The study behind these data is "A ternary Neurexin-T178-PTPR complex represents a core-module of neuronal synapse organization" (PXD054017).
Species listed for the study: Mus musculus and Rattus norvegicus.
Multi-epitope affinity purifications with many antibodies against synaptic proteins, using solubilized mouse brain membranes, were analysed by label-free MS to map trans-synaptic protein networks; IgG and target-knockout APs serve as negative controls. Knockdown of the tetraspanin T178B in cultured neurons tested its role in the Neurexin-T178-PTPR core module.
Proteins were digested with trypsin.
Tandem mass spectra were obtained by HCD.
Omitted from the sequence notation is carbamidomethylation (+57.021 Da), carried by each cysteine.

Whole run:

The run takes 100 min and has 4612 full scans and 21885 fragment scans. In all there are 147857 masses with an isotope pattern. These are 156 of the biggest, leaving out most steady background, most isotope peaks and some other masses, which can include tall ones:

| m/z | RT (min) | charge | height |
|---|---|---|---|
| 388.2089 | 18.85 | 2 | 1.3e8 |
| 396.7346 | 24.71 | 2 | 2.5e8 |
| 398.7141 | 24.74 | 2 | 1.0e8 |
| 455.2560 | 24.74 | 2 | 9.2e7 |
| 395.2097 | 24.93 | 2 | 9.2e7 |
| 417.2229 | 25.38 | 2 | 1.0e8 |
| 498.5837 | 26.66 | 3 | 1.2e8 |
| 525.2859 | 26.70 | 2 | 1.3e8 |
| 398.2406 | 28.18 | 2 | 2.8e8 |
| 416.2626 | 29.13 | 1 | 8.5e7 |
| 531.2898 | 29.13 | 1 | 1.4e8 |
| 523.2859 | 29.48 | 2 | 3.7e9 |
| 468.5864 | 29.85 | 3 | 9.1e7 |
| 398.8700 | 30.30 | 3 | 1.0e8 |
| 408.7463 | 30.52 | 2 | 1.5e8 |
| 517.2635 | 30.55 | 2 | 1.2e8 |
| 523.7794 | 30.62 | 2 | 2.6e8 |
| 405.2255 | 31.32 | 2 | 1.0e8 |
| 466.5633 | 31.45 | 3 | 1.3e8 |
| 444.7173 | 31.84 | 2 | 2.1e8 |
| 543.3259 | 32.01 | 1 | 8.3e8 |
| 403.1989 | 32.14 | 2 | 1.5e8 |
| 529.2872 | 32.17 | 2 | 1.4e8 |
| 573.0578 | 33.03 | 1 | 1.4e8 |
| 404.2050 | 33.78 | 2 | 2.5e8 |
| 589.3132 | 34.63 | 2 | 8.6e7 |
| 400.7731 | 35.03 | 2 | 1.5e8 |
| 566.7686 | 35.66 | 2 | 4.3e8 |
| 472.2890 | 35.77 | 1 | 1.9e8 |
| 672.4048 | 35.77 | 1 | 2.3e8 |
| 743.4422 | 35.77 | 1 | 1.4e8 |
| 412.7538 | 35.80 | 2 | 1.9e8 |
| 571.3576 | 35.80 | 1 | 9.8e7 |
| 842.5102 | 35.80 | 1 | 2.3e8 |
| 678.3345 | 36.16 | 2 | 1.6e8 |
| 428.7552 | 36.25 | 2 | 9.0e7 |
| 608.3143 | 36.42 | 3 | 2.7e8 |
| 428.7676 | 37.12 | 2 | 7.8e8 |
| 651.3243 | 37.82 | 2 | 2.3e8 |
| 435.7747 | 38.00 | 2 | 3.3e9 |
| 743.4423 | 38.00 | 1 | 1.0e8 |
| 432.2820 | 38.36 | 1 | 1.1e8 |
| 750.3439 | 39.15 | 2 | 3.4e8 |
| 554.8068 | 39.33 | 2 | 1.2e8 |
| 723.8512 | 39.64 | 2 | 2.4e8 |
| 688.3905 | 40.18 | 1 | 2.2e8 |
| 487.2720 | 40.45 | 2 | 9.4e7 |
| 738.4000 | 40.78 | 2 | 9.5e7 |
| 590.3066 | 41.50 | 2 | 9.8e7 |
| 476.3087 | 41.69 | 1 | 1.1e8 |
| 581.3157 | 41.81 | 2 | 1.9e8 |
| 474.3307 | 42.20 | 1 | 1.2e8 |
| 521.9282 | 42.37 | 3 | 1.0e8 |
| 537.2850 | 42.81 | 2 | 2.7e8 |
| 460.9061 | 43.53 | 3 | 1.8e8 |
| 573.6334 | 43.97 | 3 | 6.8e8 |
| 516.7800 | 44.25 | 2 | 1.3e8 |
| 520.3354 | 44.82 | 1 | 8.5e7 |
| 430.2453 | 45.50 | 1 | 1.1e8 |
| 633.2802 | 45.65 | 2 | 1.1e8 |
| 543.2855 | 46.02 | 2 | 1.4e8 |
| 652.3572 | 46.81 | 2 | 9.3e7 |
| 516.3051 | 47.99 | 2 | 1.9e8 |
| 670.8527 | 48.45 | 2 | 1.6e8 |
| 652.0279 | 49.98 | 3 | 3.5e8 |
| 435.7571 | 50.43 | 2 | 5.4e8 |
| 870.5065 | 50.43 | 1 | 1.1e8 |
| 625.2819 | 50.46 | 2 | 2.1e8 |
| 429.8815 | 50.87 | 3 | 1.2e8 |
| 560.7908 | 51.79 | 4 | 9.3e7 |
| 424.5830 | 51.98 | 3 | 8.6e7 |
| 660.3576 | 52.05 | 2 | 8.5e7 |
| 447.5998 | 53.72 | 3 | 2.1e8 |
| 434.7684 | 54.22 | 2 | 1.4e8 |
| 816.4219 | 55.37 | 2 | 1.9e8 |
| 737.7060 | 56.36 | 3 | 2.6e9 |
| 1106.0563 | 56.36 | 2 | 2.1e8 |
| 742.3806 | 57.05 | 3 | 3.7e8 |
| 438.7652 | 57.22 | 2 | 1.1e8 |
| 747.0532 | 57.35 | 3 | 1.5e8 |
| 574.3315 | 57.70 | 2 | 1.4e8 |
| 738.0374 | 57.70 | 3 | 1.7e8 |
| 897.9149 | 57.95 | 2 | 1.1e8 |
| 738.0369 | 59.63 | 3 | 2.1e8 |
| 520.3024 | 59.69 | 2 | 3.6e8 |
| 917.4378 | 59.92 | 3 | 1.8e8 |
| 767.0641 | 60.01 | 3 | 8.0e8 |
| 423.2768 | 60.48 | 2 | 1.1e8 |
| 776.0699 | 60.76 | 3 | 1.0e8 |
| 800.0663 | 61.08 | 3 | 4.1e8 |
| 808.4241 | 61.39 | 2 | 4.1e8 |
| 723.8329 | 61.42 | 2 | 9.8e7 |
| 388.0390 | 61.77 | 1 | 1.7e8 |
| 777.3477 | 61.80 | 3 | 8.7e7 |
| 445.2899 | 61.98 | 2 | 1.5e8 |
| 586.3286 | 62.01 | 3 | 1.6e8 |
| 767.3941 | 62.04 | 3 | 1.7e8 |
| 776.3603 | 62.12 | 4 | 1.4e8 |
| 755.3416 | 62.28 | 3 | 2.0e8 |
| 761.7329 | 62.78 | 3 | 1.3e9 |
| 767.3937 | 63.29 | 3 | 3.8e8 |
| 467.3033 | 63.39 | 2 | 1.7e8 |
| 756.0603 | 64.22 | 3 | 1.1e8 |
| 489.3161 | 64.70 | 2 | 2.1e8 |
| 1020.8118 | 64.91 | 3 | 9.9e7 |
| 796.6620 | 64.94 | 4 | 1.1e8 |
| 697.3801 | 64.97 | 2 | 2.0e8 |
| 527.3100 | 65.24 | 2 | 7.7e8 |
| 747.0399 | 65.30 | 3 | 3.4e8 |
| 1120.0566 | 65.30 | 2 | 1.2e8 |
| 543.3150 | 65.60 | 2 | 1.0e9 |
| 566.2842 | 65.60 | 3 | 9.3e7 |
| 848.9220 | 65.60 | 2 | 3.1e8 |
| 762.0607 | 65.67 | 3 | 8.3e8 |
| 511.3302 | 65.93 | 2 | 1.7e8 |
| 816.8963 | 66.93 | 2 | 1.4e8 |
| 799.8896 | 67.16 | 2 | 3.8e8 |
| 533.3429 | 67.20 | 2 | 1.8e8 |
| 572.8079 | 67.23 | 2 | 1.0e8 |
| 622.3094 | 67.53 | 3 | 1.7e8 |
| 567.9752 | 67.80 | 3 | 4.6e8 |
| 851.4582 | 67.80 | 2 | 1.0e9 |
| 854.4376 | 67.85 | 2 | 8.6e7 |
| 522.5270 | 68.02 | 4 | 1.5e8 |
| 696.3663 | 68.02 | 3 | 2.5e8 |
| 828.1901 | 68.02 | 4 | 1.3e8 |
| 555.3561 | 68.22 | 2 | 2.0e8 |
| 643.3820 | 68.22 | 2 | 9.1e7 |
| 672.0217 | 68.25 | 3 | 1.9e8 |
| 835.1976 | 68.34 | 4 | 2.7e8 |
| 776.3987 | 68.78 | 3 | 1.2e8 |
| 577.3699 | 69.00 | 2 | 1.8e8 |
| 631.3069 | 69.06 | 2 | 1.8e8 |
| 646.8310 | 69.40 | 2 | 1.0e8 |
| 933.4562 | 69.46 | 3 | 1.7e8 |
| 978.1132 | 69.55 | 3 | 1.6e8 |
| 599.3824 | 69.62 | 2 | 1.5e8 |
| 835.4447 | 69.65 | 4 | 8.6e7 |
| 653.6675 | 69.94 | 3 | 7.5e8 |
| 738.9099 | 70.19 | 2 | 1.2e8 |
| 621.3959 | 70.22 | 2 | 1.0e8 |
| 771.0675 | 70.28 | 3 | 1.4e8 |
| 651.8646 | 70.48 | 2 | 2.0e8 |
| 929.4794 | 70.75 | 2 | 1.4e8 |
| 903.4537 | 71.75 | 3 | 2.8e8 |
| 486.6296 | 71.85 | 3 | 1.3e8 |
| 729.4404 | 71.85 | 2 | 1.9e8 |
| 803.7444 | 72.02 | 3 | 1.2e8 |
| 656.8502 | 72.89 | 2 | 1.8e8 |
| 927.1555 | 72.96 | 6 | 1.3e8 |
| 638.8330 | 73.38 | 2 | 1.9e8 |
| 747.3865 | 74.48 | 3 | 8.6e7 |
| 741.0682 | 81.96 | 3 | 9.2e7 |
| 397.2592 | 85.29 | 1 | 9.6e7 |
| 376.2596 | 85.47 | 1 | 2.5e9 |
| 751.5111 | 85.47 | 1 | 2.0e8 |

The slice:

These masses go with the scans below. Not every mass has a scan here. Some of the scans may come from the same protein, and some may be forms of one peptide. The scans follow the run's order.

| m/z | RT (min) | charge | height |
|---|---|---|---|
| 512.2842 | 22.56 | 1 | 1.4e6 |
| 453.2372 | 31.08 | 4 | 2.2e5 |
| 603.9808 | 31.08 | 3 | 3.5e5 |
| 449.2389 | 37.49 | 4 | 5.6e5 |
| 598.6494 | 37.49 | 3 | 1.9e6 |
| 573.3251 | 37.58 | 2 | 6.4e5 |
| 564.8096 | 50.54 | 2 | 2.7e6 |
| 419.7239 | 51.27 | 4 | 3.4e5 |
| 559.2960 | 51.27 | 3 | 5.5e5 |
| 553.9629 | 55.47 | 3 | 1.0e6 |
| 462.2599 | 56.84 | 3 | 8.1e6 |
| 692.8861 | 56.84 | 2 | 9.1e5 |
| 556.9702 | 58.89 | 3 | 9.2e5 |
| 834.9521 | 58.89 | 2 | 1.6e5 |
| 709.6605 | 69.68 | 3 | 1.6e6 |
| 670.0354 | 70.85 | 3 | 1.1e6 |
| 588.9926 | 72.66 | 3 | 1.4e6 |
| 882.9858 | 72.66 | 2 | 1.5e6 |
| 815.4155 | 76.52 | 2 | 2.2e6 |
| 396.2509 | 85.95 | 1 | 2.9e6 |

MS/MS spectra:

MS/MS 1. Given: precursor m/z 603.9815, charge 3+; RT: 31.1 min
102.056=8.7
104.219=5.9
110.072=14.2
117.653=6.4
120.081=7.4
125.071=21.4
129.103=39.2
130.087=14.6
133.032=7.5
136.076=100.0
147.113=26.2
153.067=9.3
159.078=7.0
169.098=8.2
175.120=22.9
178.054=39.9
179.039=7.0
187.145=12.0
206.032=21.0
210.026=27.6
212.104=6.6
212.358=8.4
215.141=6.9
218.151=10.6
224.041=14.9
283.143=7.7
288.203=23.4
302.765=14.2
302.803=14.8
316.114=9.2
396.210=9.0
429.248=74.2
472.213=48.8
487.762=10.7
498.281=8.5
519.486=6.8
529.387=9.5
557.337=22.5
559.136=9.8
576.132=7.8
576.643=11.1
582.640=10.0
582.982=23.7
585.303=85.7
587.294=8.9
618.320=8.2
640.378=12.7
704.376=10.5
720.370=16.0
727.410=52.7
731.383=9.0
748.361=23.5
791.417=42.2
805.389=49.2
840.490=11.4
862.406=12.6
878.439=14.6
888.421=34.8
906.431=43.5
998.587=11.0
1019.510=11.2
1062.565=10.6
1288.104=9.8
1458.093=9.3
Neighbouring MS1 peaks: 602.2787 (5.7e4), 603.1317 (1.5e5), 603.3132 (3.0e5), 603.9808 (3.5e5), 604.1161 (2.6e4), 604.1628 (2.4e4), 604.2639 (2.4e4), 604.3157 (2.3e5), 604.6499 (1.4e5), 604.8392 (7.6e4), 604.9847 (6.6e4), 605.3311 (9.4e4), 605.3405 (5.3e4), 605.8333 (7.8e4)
Best candidate: RGEEIYGTISM(+15.99)KPNAK (high, 99%)
Source protein: Protein arginine N-methyltransferase 8 (Prmt8, Q6PAK3, Mus musculus)
Peak assignments:
136.076 → Imm-Y
585.303 → b5
429.248 → y4
727.410 → y7-CH4SO
805.389 → b7
472.213 → b4
906.431 → b8
791.417 → y7
129.103 → y1-H2O
888.421 → b8-H2O
147.113 → y1
748.361 → b6
557.337 → y5
720.370 → a6
130.087 → y1-NH3
878.439 → a8
640.378 → y6-CH4SO
187.145 → internal-TI-CO
1019.510 → b9
218.151 → y2
1062.565 → y10
704.376 → y6
316.114 → internal-GEE
396.210 → y7(2+)
102.056 → Imm-E
283.143 → internal-PNA
159.078 → internal-GT
215.141 → internal-TI
212.104 → internal-PN

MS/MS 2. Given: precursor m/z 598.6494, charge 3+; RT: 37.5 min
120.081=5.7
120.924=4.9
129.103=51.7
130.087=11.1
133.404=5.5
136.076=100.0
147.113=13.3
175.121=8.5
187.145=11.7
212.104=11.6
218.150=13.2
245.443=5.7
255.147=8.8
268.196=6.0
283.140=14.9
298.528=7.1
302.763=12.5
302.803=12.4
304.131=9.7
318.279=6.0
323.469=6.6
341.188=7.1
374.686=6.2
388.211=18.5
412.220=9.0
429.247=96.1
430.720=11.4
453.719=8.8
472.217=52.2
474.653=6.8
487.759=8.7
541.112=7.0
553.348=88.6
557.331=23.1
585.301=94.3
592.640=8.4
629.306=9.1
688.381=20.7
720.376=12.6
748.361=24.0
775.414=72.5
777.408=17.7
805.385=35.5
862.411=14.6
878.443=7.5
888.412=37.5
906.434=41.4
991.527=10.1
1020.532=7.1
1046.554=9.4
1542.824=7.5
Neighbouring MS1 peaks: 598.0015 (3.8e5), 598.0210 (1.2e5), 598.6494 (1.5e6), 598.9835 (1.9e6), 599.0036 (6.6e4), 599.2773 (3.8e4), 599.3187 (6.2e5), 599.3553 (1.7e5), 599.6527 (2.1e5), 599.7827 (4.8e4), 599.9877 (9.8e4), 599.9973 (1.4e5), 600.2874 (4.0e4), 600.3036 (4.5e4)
Relative to scan 1, this peptide measures about 16.00 Da lighter. The peaks in common include scan 1's b4, b5, b6, b7, b8, y1, y2 and y4. Shifted by that mass, divided by the ion's charge: that scan's y6 to 688.381, y7 to 775.414, y7(2+) to 388.211.
Best candidate: RGEEIYGTISMKPNAK (high, 99%)
Source protein: Protein arginine N-methyltransferase 8 (Prmt8, Q6PAK3, Mus musculus)
Peak assignments:
136.076 → Imm-Y
429.247 → y4
585.301 → b5
775.414 → y7
472.217 → b4
129.103 → y1-H2O
906.434 → b8
888.412 → b8-H2O
805.385 → b7
748.361 → b6
688.381 → y6
388.211 → y7(2+)
283.140 → internal-PNA
147.113 → y1
218.150 → y2
212.104 → internal-PN
130.087 → y1-NH3
412.220 → y4-NH3
453.719 → b8(2+)
592.640 → precursor-H2O(3+)
878.443 → a8
374.686 → b6(2+)

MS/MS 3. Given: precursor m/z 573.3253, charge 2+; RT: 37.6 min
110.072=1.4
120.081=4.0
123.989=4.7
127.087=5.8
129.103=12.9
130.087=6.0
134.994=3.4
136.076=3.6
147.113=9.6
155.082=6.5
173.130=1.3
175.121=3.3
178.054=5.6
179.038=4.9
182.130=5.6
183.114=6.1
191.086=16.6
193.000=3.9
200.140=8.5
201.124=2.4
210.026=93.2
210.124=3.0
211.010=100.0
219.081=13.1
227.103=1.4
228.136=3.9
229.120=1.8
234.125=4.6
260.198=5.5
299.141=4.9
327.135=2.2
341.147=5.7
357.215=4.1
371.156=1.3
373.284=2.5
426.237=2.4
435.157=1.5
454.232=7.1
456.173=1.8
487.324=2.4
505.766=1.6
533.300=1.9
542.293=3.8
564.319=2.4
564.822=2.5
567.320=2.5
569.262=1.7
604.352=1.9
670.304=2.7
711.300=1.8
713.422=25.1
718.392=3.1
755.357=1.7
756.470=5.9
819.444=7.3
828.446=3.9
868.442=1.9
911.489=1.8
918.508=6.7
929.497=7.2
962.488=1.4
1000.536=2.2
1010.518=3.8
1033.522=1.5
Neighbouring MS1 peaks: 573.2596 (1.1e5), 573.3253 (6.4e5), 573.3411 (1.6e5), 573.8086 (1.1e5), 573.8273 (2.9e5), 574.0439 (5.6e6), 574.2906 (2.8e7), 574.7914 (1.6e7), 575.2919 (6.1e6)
Best candidate: QVVTNACLIK (fairly high, 90%)
Source protein: Protein arginine N-methyltransferase 8 (Prmt8, Q6PAK3, Mus musculus)
Peak assignments:
129.103 → y1-H2O
147.113 → y1
200.140 → a2
819.444 → y7
918.508 → y8
130.087 → y1-NH3
260.198 → y2
228.136 → b2
542.293 → b5
718.392 → y6
210.124 → b2-H2O
373.284 → y3
564.822 → precursor-H2O(2+)+i
564.319 → precursor-H2O(2+)
604.352 → y5
868.442 → b8-H2O
755.357 → b7-H2O
Probable second peptide in the scan: M(+15.99)ATDPENIIK, 2+, precursor 574.29. Ions: b2 219.081, b4 435.157, y4 487.324, y6 713.422, y7 828.446, y8 929.497, y9 1000.536

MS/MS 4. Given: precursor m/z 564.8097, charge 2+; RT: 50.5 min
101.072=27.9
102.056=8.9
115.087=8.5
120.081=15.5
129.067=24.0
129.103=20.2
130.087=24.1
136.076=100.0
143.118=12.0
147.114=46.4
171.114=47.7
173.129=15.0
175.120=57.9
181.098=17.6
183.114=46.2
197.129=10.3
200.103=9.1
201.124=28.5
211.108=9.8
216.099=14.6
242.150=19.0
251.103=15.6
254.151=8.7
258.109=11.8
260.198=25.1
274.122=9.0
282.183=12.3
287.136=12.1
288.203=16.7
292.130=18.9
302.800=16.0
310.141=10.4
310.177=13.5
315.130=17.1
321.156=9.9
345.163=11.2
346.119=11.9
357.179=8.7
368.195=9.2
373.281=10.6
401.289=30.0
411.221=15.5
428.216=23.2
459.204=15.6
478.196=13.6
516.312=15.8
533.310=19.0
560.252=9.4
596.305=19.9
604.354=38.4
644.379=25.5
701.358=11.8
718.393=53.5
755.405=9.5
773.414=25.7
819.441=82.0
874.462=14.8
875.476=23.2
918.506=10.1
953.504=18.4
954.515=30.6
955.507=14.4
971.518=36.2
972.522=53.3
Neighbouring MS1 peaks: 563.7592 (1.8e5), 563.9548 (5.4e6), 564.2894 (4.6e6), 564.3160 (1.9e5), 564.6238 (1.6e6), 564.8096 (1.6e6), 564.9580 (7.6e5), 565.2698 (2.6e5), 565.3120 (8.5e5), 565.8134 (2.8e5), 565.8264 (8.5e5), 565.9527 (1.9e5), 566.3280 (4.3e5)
Compared with scan 3, this peptide measures about 17.03 Da lighter. Shared peaks include that scan's y1, y2, y3, y5, y6, y7 and y8. Shifted by that mass: that scan's b2 to 211.108.
Best candidate: (-17.03)-QVVTNACLIK (high, 99%)
Source protein: Protein arginine N-methyltransferase 8 (Prmt8, Q6PAK3, Mus musculus)
Peak assignments:
819.441 → y7
718.393 → y6
147.114 → y1
183.114 → a2
604.354 → y5
101.072 → Imm-Q
260.198 → y2
130.087 → y1-NH3
129.103 → y1-H2O
596.305 → b6
533.310 → y4
459.204 → internal-NACL
411.221 → b4
310.177 → b3
282.183 → a3
287.136 → internal-TNA
346.119 → internal-NAC
701.358 → y6-NH3
373.281 → y3
918.506 → y8
211.108 → b2

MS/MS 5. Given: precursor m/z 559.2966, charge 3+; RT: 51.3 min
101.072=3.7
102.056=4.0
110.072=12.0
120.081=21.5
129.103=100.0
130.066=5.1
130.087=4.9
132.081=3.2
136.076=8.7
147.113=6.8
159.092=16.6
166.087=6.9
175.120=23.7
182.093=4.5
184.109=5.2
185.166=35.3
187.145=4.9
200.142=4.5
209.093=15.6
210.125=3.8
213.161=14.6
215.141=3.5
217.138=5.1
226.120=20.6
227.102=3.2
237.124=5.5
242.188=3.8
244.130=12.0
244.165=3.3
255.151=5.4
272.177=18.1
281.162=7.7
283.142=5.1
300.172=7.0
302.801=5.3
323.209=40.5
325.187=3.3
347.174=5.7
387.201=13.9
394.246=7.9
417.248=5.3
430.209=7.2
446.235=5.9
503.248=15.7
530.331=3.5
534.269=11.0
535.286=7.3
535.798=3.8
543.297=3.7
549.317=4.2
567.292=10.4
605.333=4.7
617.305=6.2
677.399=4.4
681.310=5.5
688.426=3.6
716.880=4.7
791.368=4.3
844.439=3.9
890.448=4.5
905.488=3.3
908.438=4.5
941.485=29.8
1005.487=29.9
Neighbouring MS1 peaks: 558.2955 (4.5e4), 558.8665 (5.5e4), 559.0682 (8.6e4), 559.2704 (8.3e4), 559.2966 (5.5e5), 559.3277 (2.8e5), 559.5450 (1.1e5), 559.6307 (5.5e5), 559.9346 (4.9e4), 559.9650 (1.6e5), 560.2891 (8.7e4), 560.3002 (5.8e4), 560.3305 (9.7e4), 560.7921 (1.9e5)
Best candidate: DKWLKPGGLM(+15.99)FPDR (high, 99%)
Source protein: Protein arginine N-methyltransferase 8 (Prmt8, Q6PAK3, Mus musculus)
Peak assignments:
1005.487 → y9
941.485 → y9-CH4SO
175.120 → y1
120.081 → Imm-F
226.120 → b2-H2O
159.092 → Imm-W
503.248 → y9(2+)
387.201 → y3
244.130 → b2
534.269 → y4
567.292 → y10(2+)
430.209 → b3
617.305 → y5-CH4SO
681.310 → y5
716.880 → y12(2+)
908.438 → y8
844.439 → y8-CH4SO
543.297 → b4
325.187 → internal-PGGL
227.102 → b2-NH3

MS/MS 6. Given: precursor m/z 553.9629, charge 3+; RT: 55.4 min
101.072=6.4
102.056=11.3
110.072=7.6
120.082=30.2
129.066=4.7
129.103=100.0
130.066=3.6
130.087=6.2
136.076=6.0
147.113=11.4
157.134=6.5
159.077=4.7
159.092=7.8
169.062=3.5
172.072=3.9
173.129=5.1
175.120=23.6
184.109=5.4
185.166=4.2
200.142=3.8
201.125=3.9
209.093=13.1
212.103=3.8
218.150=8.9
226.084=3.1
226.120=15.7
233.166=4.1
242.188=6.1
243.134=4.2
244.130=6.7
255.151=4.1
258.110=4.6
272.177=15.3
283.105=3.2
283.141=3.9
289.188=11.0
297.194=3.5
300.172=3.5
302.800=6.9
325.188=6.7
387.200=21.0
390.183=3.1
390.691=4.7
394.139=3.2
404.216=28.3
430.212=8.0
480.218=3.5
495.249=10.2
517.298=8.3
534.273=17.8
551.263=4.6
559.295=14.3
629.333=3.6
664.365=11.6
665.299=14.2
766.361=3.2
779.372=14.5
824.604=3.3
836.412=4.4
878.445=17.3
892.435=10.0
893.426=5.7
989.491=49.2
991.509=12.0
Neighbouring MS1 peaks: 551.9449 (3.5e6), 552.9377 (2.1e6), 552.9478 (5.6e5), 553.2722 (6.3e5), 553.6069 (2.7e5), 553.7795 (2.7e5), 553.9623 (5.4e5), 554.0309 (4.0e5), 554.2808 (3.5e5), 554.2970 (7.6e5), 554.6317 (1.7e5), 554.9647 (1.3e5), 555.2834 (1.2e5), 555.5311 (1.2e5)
Compared with scan 5, this peptide measures about 16.00 Da lighter. Shared peaks include scan 5's b2, b3, y1, y3 and y4. Moved by the same mass, divided by the ion's charge: scan 5's y8 to 892.435, y9 to 989.491, y9(2+) to 495.249, y10(2+) to 559.295.
Best candidate: DKWLKPGGLMFPDR (high, 99%)
Source protein: Protein arginine N-methyltransferase 8 (Prmt8, Q6PAK3, Mus musculus)
Peak assignments:
989.491 → y9
120.082 → Imm-F
175.120 → y1
387.200 → y3
534.273 → y4
226.120 → b2-H2O
559.295 → y10(2+)
495.249 → y9(2+)
892.435 → y8
430.212 → b3
159.092 → Imm-W
325.188 → internal-PGGL
244.130 → b2
212.103 → internal-PGG

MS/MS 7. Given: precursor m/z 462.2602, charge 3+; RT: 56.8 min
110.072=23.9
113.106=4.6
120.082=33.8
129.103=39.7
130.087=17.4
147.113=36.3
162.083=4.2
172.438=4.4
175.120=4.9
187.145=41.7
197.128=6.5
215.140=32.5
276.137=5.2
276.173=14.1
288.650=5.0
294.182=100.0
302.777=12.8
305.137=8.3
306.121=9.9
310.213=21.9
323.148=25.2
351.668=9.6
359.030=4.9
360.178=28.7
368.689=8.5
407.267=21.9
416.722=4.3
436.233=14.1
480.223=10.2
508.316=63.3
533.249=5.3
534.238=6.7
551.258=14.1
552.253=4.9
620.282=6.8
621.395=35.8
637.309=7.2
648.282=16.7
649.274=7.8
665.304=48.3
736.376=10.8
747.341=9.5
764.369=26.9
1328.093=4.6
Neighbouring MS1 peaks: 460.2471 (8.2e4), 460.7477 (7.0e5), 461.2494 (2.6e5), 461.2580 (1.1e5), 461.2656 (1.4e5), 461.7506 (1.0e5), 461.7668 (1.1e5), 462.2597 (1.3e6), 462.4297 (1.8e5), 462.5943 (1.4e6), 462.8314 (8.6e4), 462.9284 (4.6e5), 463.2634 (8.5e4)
Best candidate: ANHLDNVITIFK (high, 99%)
Source protein: Protein arginine N-methyltransferase 8 (Prmt8, Q6PAK3, Mus musculus)
Peak assignments:
294.182 → y2
508.316 → y4
665.304 → b6
187.145 → internal-IT-CO
129.103 → y1-H2O
147.113 → y1
621.395 → y5
120.082 → Imm-F
215.140 → internal-IT
764.369 → b7
323.148 → b3
110.072 → Imm-H
407.267 → y3
130.087 → y1-NH3
648.282 → b6-NH3
276.173 → y2-H2O
551.258 → b5
436.233 → b4
736.376 → a7
480.223 → internal-NHLD
306.121 → b3-NH3
747.341 → b7-NH3
305.137 → b3-H2O
637.309 → a6
534.238 → b5-NH3
197.128 → internal-IT-H2O
533.249 → b5-H2O
276.137 → b5(2+)

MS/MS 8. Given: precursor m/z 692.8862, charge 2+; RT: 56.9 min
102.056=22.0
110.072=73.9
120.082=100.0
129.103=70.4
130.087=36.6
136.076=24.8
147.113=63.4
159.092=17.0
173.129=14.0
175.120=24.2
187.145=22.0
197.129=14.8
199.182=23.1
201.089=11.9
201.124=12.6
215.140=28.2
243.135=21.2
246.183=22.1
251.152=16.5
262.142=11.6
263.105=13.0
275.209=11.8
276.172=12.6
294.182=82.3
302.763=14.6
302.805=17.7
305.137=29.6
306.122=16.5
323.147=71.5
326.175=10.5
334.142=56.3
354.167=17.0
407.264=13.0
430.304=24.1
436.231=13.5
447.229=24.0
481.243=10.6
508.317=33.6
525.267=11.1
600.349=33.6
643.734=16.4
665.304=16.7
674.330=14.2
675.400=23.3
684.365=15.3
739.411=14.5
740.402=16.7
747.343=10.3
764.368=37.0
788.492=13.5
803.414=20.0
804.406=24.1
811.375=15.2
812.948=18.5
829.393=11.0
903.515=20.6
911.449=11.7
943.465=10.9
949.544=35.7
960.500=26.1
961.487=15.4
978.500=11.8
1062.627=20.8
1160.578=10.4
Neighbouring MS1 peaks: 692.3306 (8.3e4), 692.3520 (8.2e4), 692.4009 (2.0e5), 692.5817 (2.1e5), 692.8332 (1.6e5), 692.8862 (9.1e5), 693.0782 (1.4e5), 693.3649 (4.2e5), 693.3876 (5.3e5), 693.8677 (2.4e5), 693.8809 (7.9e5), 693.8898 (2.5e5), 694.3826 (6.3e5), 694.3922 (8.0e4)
The same neutral mass as scan 7, in a different charge state and at about the same time. Shared peaks include scan 7's b3, b4, b6, b7, y1, y2, y3 and y4.
Best candidate: ANHLDNVITIFK (high, 99%)
Source protein: Protein arginine N-methyltransferase 8 (Prmt8, Q6PAK3, Mus musculus)
Peak assignments:
120.082 → Imm-F
294.182 → y2
110.072 → Imm-H
323.147 → b3
129.103 → y1-H2O
147.113 → y1
764.368 → b7
130.087 → y1-NH3
949.544 → y8
600.349 → y10(2+)
508.317 → y4
305.137 → b3-H2O
215.140 → internal-IT
960.500 → b9-H2O
187.145 → internal-IT-CO
1062.627 → y9
665.304 → b6
251.152 → internal-HL
306.122 → b3-NH3
961.487 → b9-NH3
684.365 → precursor-NH3(2+)
197.129 → internal-IT-H2O
436.231 → b4
407.264 → y3
276.172 → y2-H2O
978.500 → b9
481.243 → b9-NH3(2+)
747.343 → b7-NH3

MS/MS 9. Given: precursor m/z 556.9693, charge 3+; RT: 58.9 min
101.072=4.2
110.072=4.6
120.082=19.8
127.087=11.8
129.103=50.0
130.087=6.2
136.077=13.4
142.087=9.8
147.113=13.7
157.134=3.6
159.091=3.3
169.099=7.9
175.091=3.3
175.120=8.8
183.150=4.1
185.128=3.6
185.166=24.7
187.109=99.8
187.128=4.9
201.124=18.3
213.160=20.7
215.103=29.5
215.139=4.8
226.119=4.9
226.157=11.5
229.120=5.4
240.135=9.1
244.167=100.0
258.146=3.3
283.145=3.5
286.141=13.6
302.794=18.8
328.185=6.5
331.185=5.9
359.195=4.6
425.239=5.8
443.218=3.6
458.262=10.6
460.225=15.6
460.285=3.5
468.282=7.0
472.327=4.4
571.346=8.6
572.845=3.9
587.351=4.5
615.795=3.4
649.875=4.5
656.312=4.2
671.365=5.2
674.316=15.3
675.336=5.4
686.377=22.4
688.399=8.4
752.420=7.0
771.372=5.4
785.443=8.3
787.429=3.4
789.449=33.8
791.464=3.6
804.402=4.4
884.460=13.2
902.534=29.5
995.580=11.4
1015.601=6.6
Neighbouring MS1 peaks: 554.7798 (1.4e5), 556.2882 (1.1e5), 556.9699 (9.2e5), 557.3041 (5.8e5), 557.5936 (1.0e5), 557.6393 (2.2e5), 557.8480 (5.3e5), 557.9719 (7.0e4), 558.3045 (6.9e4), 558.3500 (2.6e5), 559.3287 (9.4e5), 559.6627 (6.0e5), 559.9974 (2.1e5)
Best candidate: DVAMKEPLVDIVDPK (high, 99%)
Source protein: Protein arginine N-methyltransferase 8 (Prmt8, Q6PAK3, Mus musculus)
Peak assignments:
244.167 → y2
187.109 → a2
129.103 → y1-H2O
215.103 → b2
686.377 → y6
201.124 → internal-DI-CO
460.225 → internal-AMKE
674.316 → b6
147.113 → y1
286.141 → b3
884.460 → b8
226.157 → y2-H2O
995.580 → y9
458.262 → y4
571.346 → y5
785.443 → y7
468.282 → internal-KEPL
328.185 → internal-LVD
130.087 → y1-NH3
425.239 → internal-PLVD
771.372 → b7
229.120 → internal-DI
359.195 → y3
656.312 → b6-H2O
443.218 → internal-DIVD
258.146 → a3
Probable second peptide in the scan: VLITTDLLAR, 2+, precursor 557.85. Ions: y1 175.120, b2 213.160, y4 472.327, y5 587.351, y6 688.399, y7 789.449, y8 902.534

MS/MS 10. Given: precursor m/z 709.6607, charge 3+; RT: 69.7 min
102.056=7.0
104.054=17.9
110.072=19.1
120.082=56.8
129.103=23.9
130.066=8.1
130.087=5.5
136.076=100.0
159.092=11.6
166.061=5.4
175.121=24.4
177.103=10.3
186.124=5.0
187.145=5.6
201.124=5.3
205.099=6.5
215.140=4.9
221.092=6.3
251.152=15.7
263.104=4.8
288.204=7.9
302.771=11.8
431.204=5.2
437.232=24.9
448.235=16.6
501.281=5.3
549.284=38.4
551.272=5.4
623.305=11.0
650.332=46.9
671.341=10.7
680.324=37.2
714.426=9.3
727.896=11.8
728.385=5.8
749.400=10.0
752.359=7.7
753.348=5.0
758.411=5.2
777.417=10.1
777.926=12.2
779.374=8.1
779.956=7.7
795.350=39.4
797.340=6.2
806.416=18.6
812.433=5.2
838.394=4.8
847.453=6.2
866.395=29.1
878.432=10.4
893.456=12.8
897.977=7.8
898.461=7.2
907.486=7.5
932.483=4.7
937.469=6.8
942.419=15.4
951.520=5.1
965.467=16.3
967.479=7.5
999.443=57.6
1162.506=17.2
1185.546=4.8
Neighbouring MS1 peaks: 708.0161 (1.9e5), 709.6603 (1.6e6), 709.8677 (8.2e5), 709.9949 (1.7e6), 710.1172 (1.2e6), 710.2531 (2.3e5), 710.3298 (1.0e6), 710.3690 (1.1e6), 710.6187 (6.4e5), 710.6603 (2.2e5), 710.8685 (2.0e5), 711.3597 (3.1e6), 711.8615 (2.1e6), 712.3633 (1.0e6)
Best candidate: IHWWENVYGFDMTCIR (high, 99%)
Source protein: Protein arginine N-methyltransferase 8 (Prmt8, Q6PAK3, Mus musculus)
Peak assignments:
136.076 → Imm-Y
999.443 → y8
120.082 → Imm-F
795.350 → y6
549.284 → y4
680.324 → y5
866.395 → b6
437.232 → b3
175.121 → y1
110.072 → Imm-H
104.054 → Imm-M
1162.506 → y9
448.235 → y3
965.467 → b7
251.152 → b2
942.419 → y7
159.092 → Imm-W
623.305 → b4
177.103 → internal-GF-CO
288.204 → y2
752.359 → b5
102.056 → Imm-E
937.469 → a7
205.099 → internal-GF
221.092 → internal-YG
431.204 → y3-NH3
1185.546 → b9
263.104 → internal-FD

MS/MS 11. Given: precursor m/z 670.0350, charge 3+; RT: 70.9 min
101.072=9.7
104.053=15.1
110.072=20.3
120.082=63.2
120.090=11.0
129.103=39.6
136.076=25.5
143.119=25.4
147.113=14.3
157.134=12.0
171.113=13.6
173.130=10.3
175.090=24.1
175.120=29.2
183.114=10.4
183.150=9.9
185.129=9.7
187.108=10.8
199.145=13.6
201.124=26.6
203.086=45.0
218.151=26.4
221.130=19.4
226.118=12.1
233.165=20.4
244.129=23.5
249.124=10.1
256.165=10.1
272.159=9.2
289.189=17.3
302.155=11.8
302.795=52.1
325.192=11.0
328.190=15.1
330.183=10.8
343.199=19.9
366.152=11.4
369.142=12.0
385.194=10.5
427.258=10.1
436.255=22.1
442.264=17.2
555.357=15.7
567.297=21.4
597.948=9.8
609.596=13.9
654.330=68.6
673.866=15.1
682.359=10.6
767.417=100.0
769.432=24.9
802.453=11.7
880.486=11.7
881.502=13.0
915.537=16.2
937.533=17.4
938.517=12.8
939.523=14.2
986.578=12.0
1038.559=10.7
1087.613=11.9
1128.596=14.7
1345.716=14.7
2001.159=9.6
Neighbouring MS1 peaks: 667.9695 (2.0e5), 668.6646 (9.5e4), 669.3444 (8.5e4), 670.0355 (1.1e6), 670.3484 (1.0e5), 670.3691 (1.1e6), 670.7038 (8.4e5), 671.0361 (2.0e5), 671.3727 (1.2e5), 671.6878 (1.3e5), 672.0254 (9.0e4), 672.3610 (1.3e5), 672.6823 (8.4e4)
Best candidate: DKVVLDVGSGTGILSMFAAK (high, 99%)
Source protein: Protein arginine N-methyltransferase 8 (Prmt8, Q6PAK3, Mus musculus)
Peak assignments:
767.417 → y7
654.330 → y6
120.082 → Imm-F
129.103 → y1-H2O
201.124 → y2-NH3
218.151 → y2
143.119 → internal-GI-CO
769.432 → b7
244.129 → b2
436.255 → y4
567.297 → y5
343.199 → b3
937.533 → y9
289.189 → y3
442.264 → b4
555.357 → b5
328.190 → internal-VLD
104.053 → Imm-M
1128.596 → b12
147.113 → y1
171.113 → internal-GI
199.145 → internal-VV
938.517 → y19-NH3(2+)
226.118 → b2-H2O
880.486 → y8
366.152 → internal-SMF
325.192 → b3-H2O
1038.559 → y10
427.258 → internal-VVLD
272.159 → y3-NH3

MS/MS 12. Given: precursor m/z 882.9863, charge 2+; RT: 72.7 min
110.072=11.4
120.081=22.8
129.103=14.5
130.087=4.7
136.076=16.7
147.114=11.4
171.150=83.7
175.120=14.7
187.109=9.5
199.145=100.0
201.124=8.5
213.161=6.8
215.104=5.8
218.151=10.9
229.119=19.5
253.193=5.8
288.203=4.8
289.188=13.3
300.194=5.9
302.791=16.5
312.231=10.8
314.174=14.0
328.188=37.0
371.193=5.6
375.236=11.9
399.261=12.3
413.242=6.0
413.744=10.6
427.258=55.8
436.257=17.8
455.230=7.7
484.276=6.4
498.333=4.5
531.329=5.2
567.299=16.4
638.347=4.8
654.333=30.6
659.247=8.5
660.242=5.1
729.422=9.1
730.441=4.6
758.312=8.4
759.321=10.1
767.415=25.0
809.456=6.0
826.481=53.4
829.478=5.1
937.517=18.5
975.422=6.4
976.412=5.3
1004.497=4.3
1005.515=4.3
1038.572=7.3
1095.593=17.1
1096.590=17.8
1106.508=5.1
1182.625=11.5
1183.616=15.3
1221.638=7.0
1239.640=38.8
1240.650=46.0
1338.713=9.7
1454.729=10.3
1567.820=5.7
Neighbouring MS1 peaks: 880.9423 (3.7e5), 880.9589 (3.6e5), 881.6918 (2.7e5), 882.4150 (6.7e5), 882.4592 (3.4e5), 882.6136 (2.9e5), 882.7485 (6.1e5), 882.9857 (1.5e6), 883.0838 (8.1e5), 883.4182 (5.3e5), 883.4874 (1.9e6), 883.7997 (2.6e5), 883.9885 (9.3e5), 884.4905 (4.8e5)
Relative to scan 11, the neutral mass is about 243.13 Da lighter. The peaks in common include that scan's y2, y3, y4, y5, y6, y7, y9 and y10. Shifted by that mass: that scan's b4 to 199.145 (b2 here), b5 to 312.231 (b3 here).
Best candidate: VVLDVGSGTGILSMFAAK (high, 99%)
Source protein: Protein arginine N-methyltransferase 8 (Prmt8, Q6PAK3, Mus musculus)
Peak assignments:
199.145 → b2
171.150 → a2
427.258 → b4
1240.650 → y13+i
1239.640 → y13
328.188 → internal-VLD
654.333 → y6
767.415 → y7
120.081 → Imm-F
229.119 → internal-LD
937.517 → y9
1096.590 → y11+i
436.257 → y4
1095.593 → y11
567.299 → y5
129.103 → y1-H2O
289.188 → y3
399.261 → a4
1182.625 → y12
147.114 → y1
218.151 → y2
312.231 → b3
1338.713 → y14
187.109 → internal-DV-CO
201.124 → y2-NH3
1038.572 → y10
1221.638 → y13-H2O
213.161 → internal-VL
215.104 → internal-DV
130.087 → y1-NH3

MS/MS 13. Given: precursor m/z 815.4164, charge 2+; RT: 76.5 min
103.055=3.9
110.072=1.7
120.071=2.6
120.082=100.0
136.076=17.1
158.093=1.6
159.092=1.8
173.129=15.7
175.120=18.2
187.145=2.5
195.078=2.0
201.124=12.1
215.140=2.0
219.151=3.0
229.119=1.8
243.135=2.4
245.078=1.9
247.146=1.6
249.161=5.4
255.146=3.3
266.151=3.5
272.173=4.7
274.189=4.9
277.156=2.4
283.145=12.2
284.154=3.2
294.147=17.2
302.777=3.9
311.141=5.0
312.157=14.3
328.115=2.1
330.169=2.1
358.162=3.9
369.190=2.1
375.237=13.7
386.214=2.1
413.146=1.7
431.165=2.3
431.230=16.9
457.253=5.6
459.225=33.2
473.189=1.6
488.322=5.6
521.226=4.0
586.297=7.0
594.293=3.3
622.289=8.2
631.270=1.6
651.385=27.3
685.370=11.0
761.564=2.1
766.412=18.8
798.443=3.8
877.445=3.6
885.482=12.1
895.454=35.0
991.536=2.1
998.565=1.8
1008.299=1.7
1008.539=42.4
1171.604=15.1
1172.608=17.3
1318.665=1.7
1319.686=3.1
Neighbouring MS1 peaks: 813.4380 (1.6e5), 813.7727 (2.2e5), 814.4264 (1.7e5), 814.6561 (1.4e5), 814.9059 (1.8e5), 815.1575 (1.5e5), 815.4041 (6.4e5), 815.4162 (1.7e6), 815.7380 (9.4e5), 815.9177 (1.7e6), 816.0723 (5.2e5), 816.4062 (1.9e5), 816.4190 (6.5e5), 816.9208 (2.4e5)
Best candidate: (-17.03)-QTVFYLEDYLTVR (high, 99%)
Source protein: Protein arginine N-methyltransferase 8 (Prmt8, Q6PAK3, Mus musculus)
Peak assignments:
120.082 → Imm-F
1008.539 → y8
895.454 → y7
459.225 → b4
651.385 → y5
766.412 → y6
175.120 → y1
1172.608 → y9+i
294.147 → b3-H2O
136.076 → Imm-Y
431.230 → a4
1171.604 → y9
312.157 → b3
375.237 → y3
283.145 → internal-FY-CO
622.289 → b5
488.322 → y4
249.161 → internal-YL-CO
311.141 → internal-FY
274.189 → y2
521.226 → internal-YLED
358.162 → internal-LED
877.445 → y7-H2O
594.293 → a5
219.151 → internal-VF-CO
187.145 → internal-LT-CO
277.156 → internal-YL
243.135 → internal-LE
195.078 → b2-H2O
215.140 → internal-LT
245.078 → internal-ED
1318.665 → y10
158.093 → y1-NH3
247.146 → internal-VF
Probable second peptide in the scan: SIEWDLEDLDETISIVEANPR, 3+, precursor 815.40. Ions: b2 201.124, y2 272.173, b3 330.169, y3 386.214, y4 457.253, y5 586.297, b5 631.270, y6 685.370, y8 885.482, y9 998.565

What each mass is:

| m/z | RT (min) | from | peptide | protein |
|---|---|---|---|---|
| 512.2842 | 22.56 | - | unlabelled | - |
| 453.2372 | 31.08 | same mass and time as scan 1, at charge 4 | RGEEIYGTISM(+15.99)KPNAK | Prmt8 |
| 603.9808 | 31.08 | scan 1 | RGEEIYGTISM(+15.99)KPNAK | Prmt8 |
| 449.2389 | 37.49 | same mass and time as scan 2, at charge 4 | RGEEIYGTISMKPNAK | Prmt8 |
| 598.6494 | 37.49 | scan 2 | RGEEIYGTISMKPNAK | Prmt8 |
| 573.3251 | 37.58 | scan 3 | QVVTNACLIK | Prmt8 |
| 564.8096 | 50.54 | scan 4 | (-17.03)-QVVTNACLIK | Prmt8 |
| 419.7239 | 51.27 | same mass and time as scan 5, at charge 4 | DKWLKPGGLM(+15.99)FPDR | Prmt8 |
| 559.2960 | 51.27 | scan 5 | DKWLKPGGLM(+15.99)FPDR | Prmt8 |
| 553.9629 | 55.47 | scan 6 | DKWLKPGGLMFPDR | Prmt8 |
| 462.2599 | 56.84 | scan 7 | ANHLDNVITIFK | Prmt8 |
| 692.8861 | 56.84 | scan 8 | ANHLDNVITIFK | Prmt8 |
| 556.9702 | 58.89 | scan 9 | DVAMKEPLVDIVDPK | Prmt8 |
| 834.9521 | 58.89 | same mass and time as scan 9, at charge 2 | DVAMKEPLVDIVDPK | Prmt8 |
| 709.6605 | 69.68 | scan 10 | IHWWENVYGFDMTCIR | Prmt8 |
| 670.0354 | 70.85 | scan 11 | DKVVLDVGSGTGILSMFAAK | Prmt8 |
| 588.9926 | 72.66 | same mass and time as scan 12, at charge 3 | VVLDVGSGTGILSMFAAK | Prmt8 |
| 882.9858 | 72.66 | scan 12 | VVLDVGSGTGILSMFAAK | Prmt8 |
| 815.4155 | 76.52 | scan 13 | (-17.03)-QTVFYLEDYLTVR | Prmt8 |
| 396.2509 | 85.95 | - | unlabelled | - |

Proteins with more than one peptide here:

- Scans 1, 2, 3, 4, 5, 6, 7, 8, 9, 10, 11, 12 and 13: 9 peptides of Protein arginine N-methyltransferase 8 (Prmt8, Q6PAK3, Mus musculus). These scans cover residues 112-131, 155-166, 205-218, 236-276 and 337-365 of its 394 residues.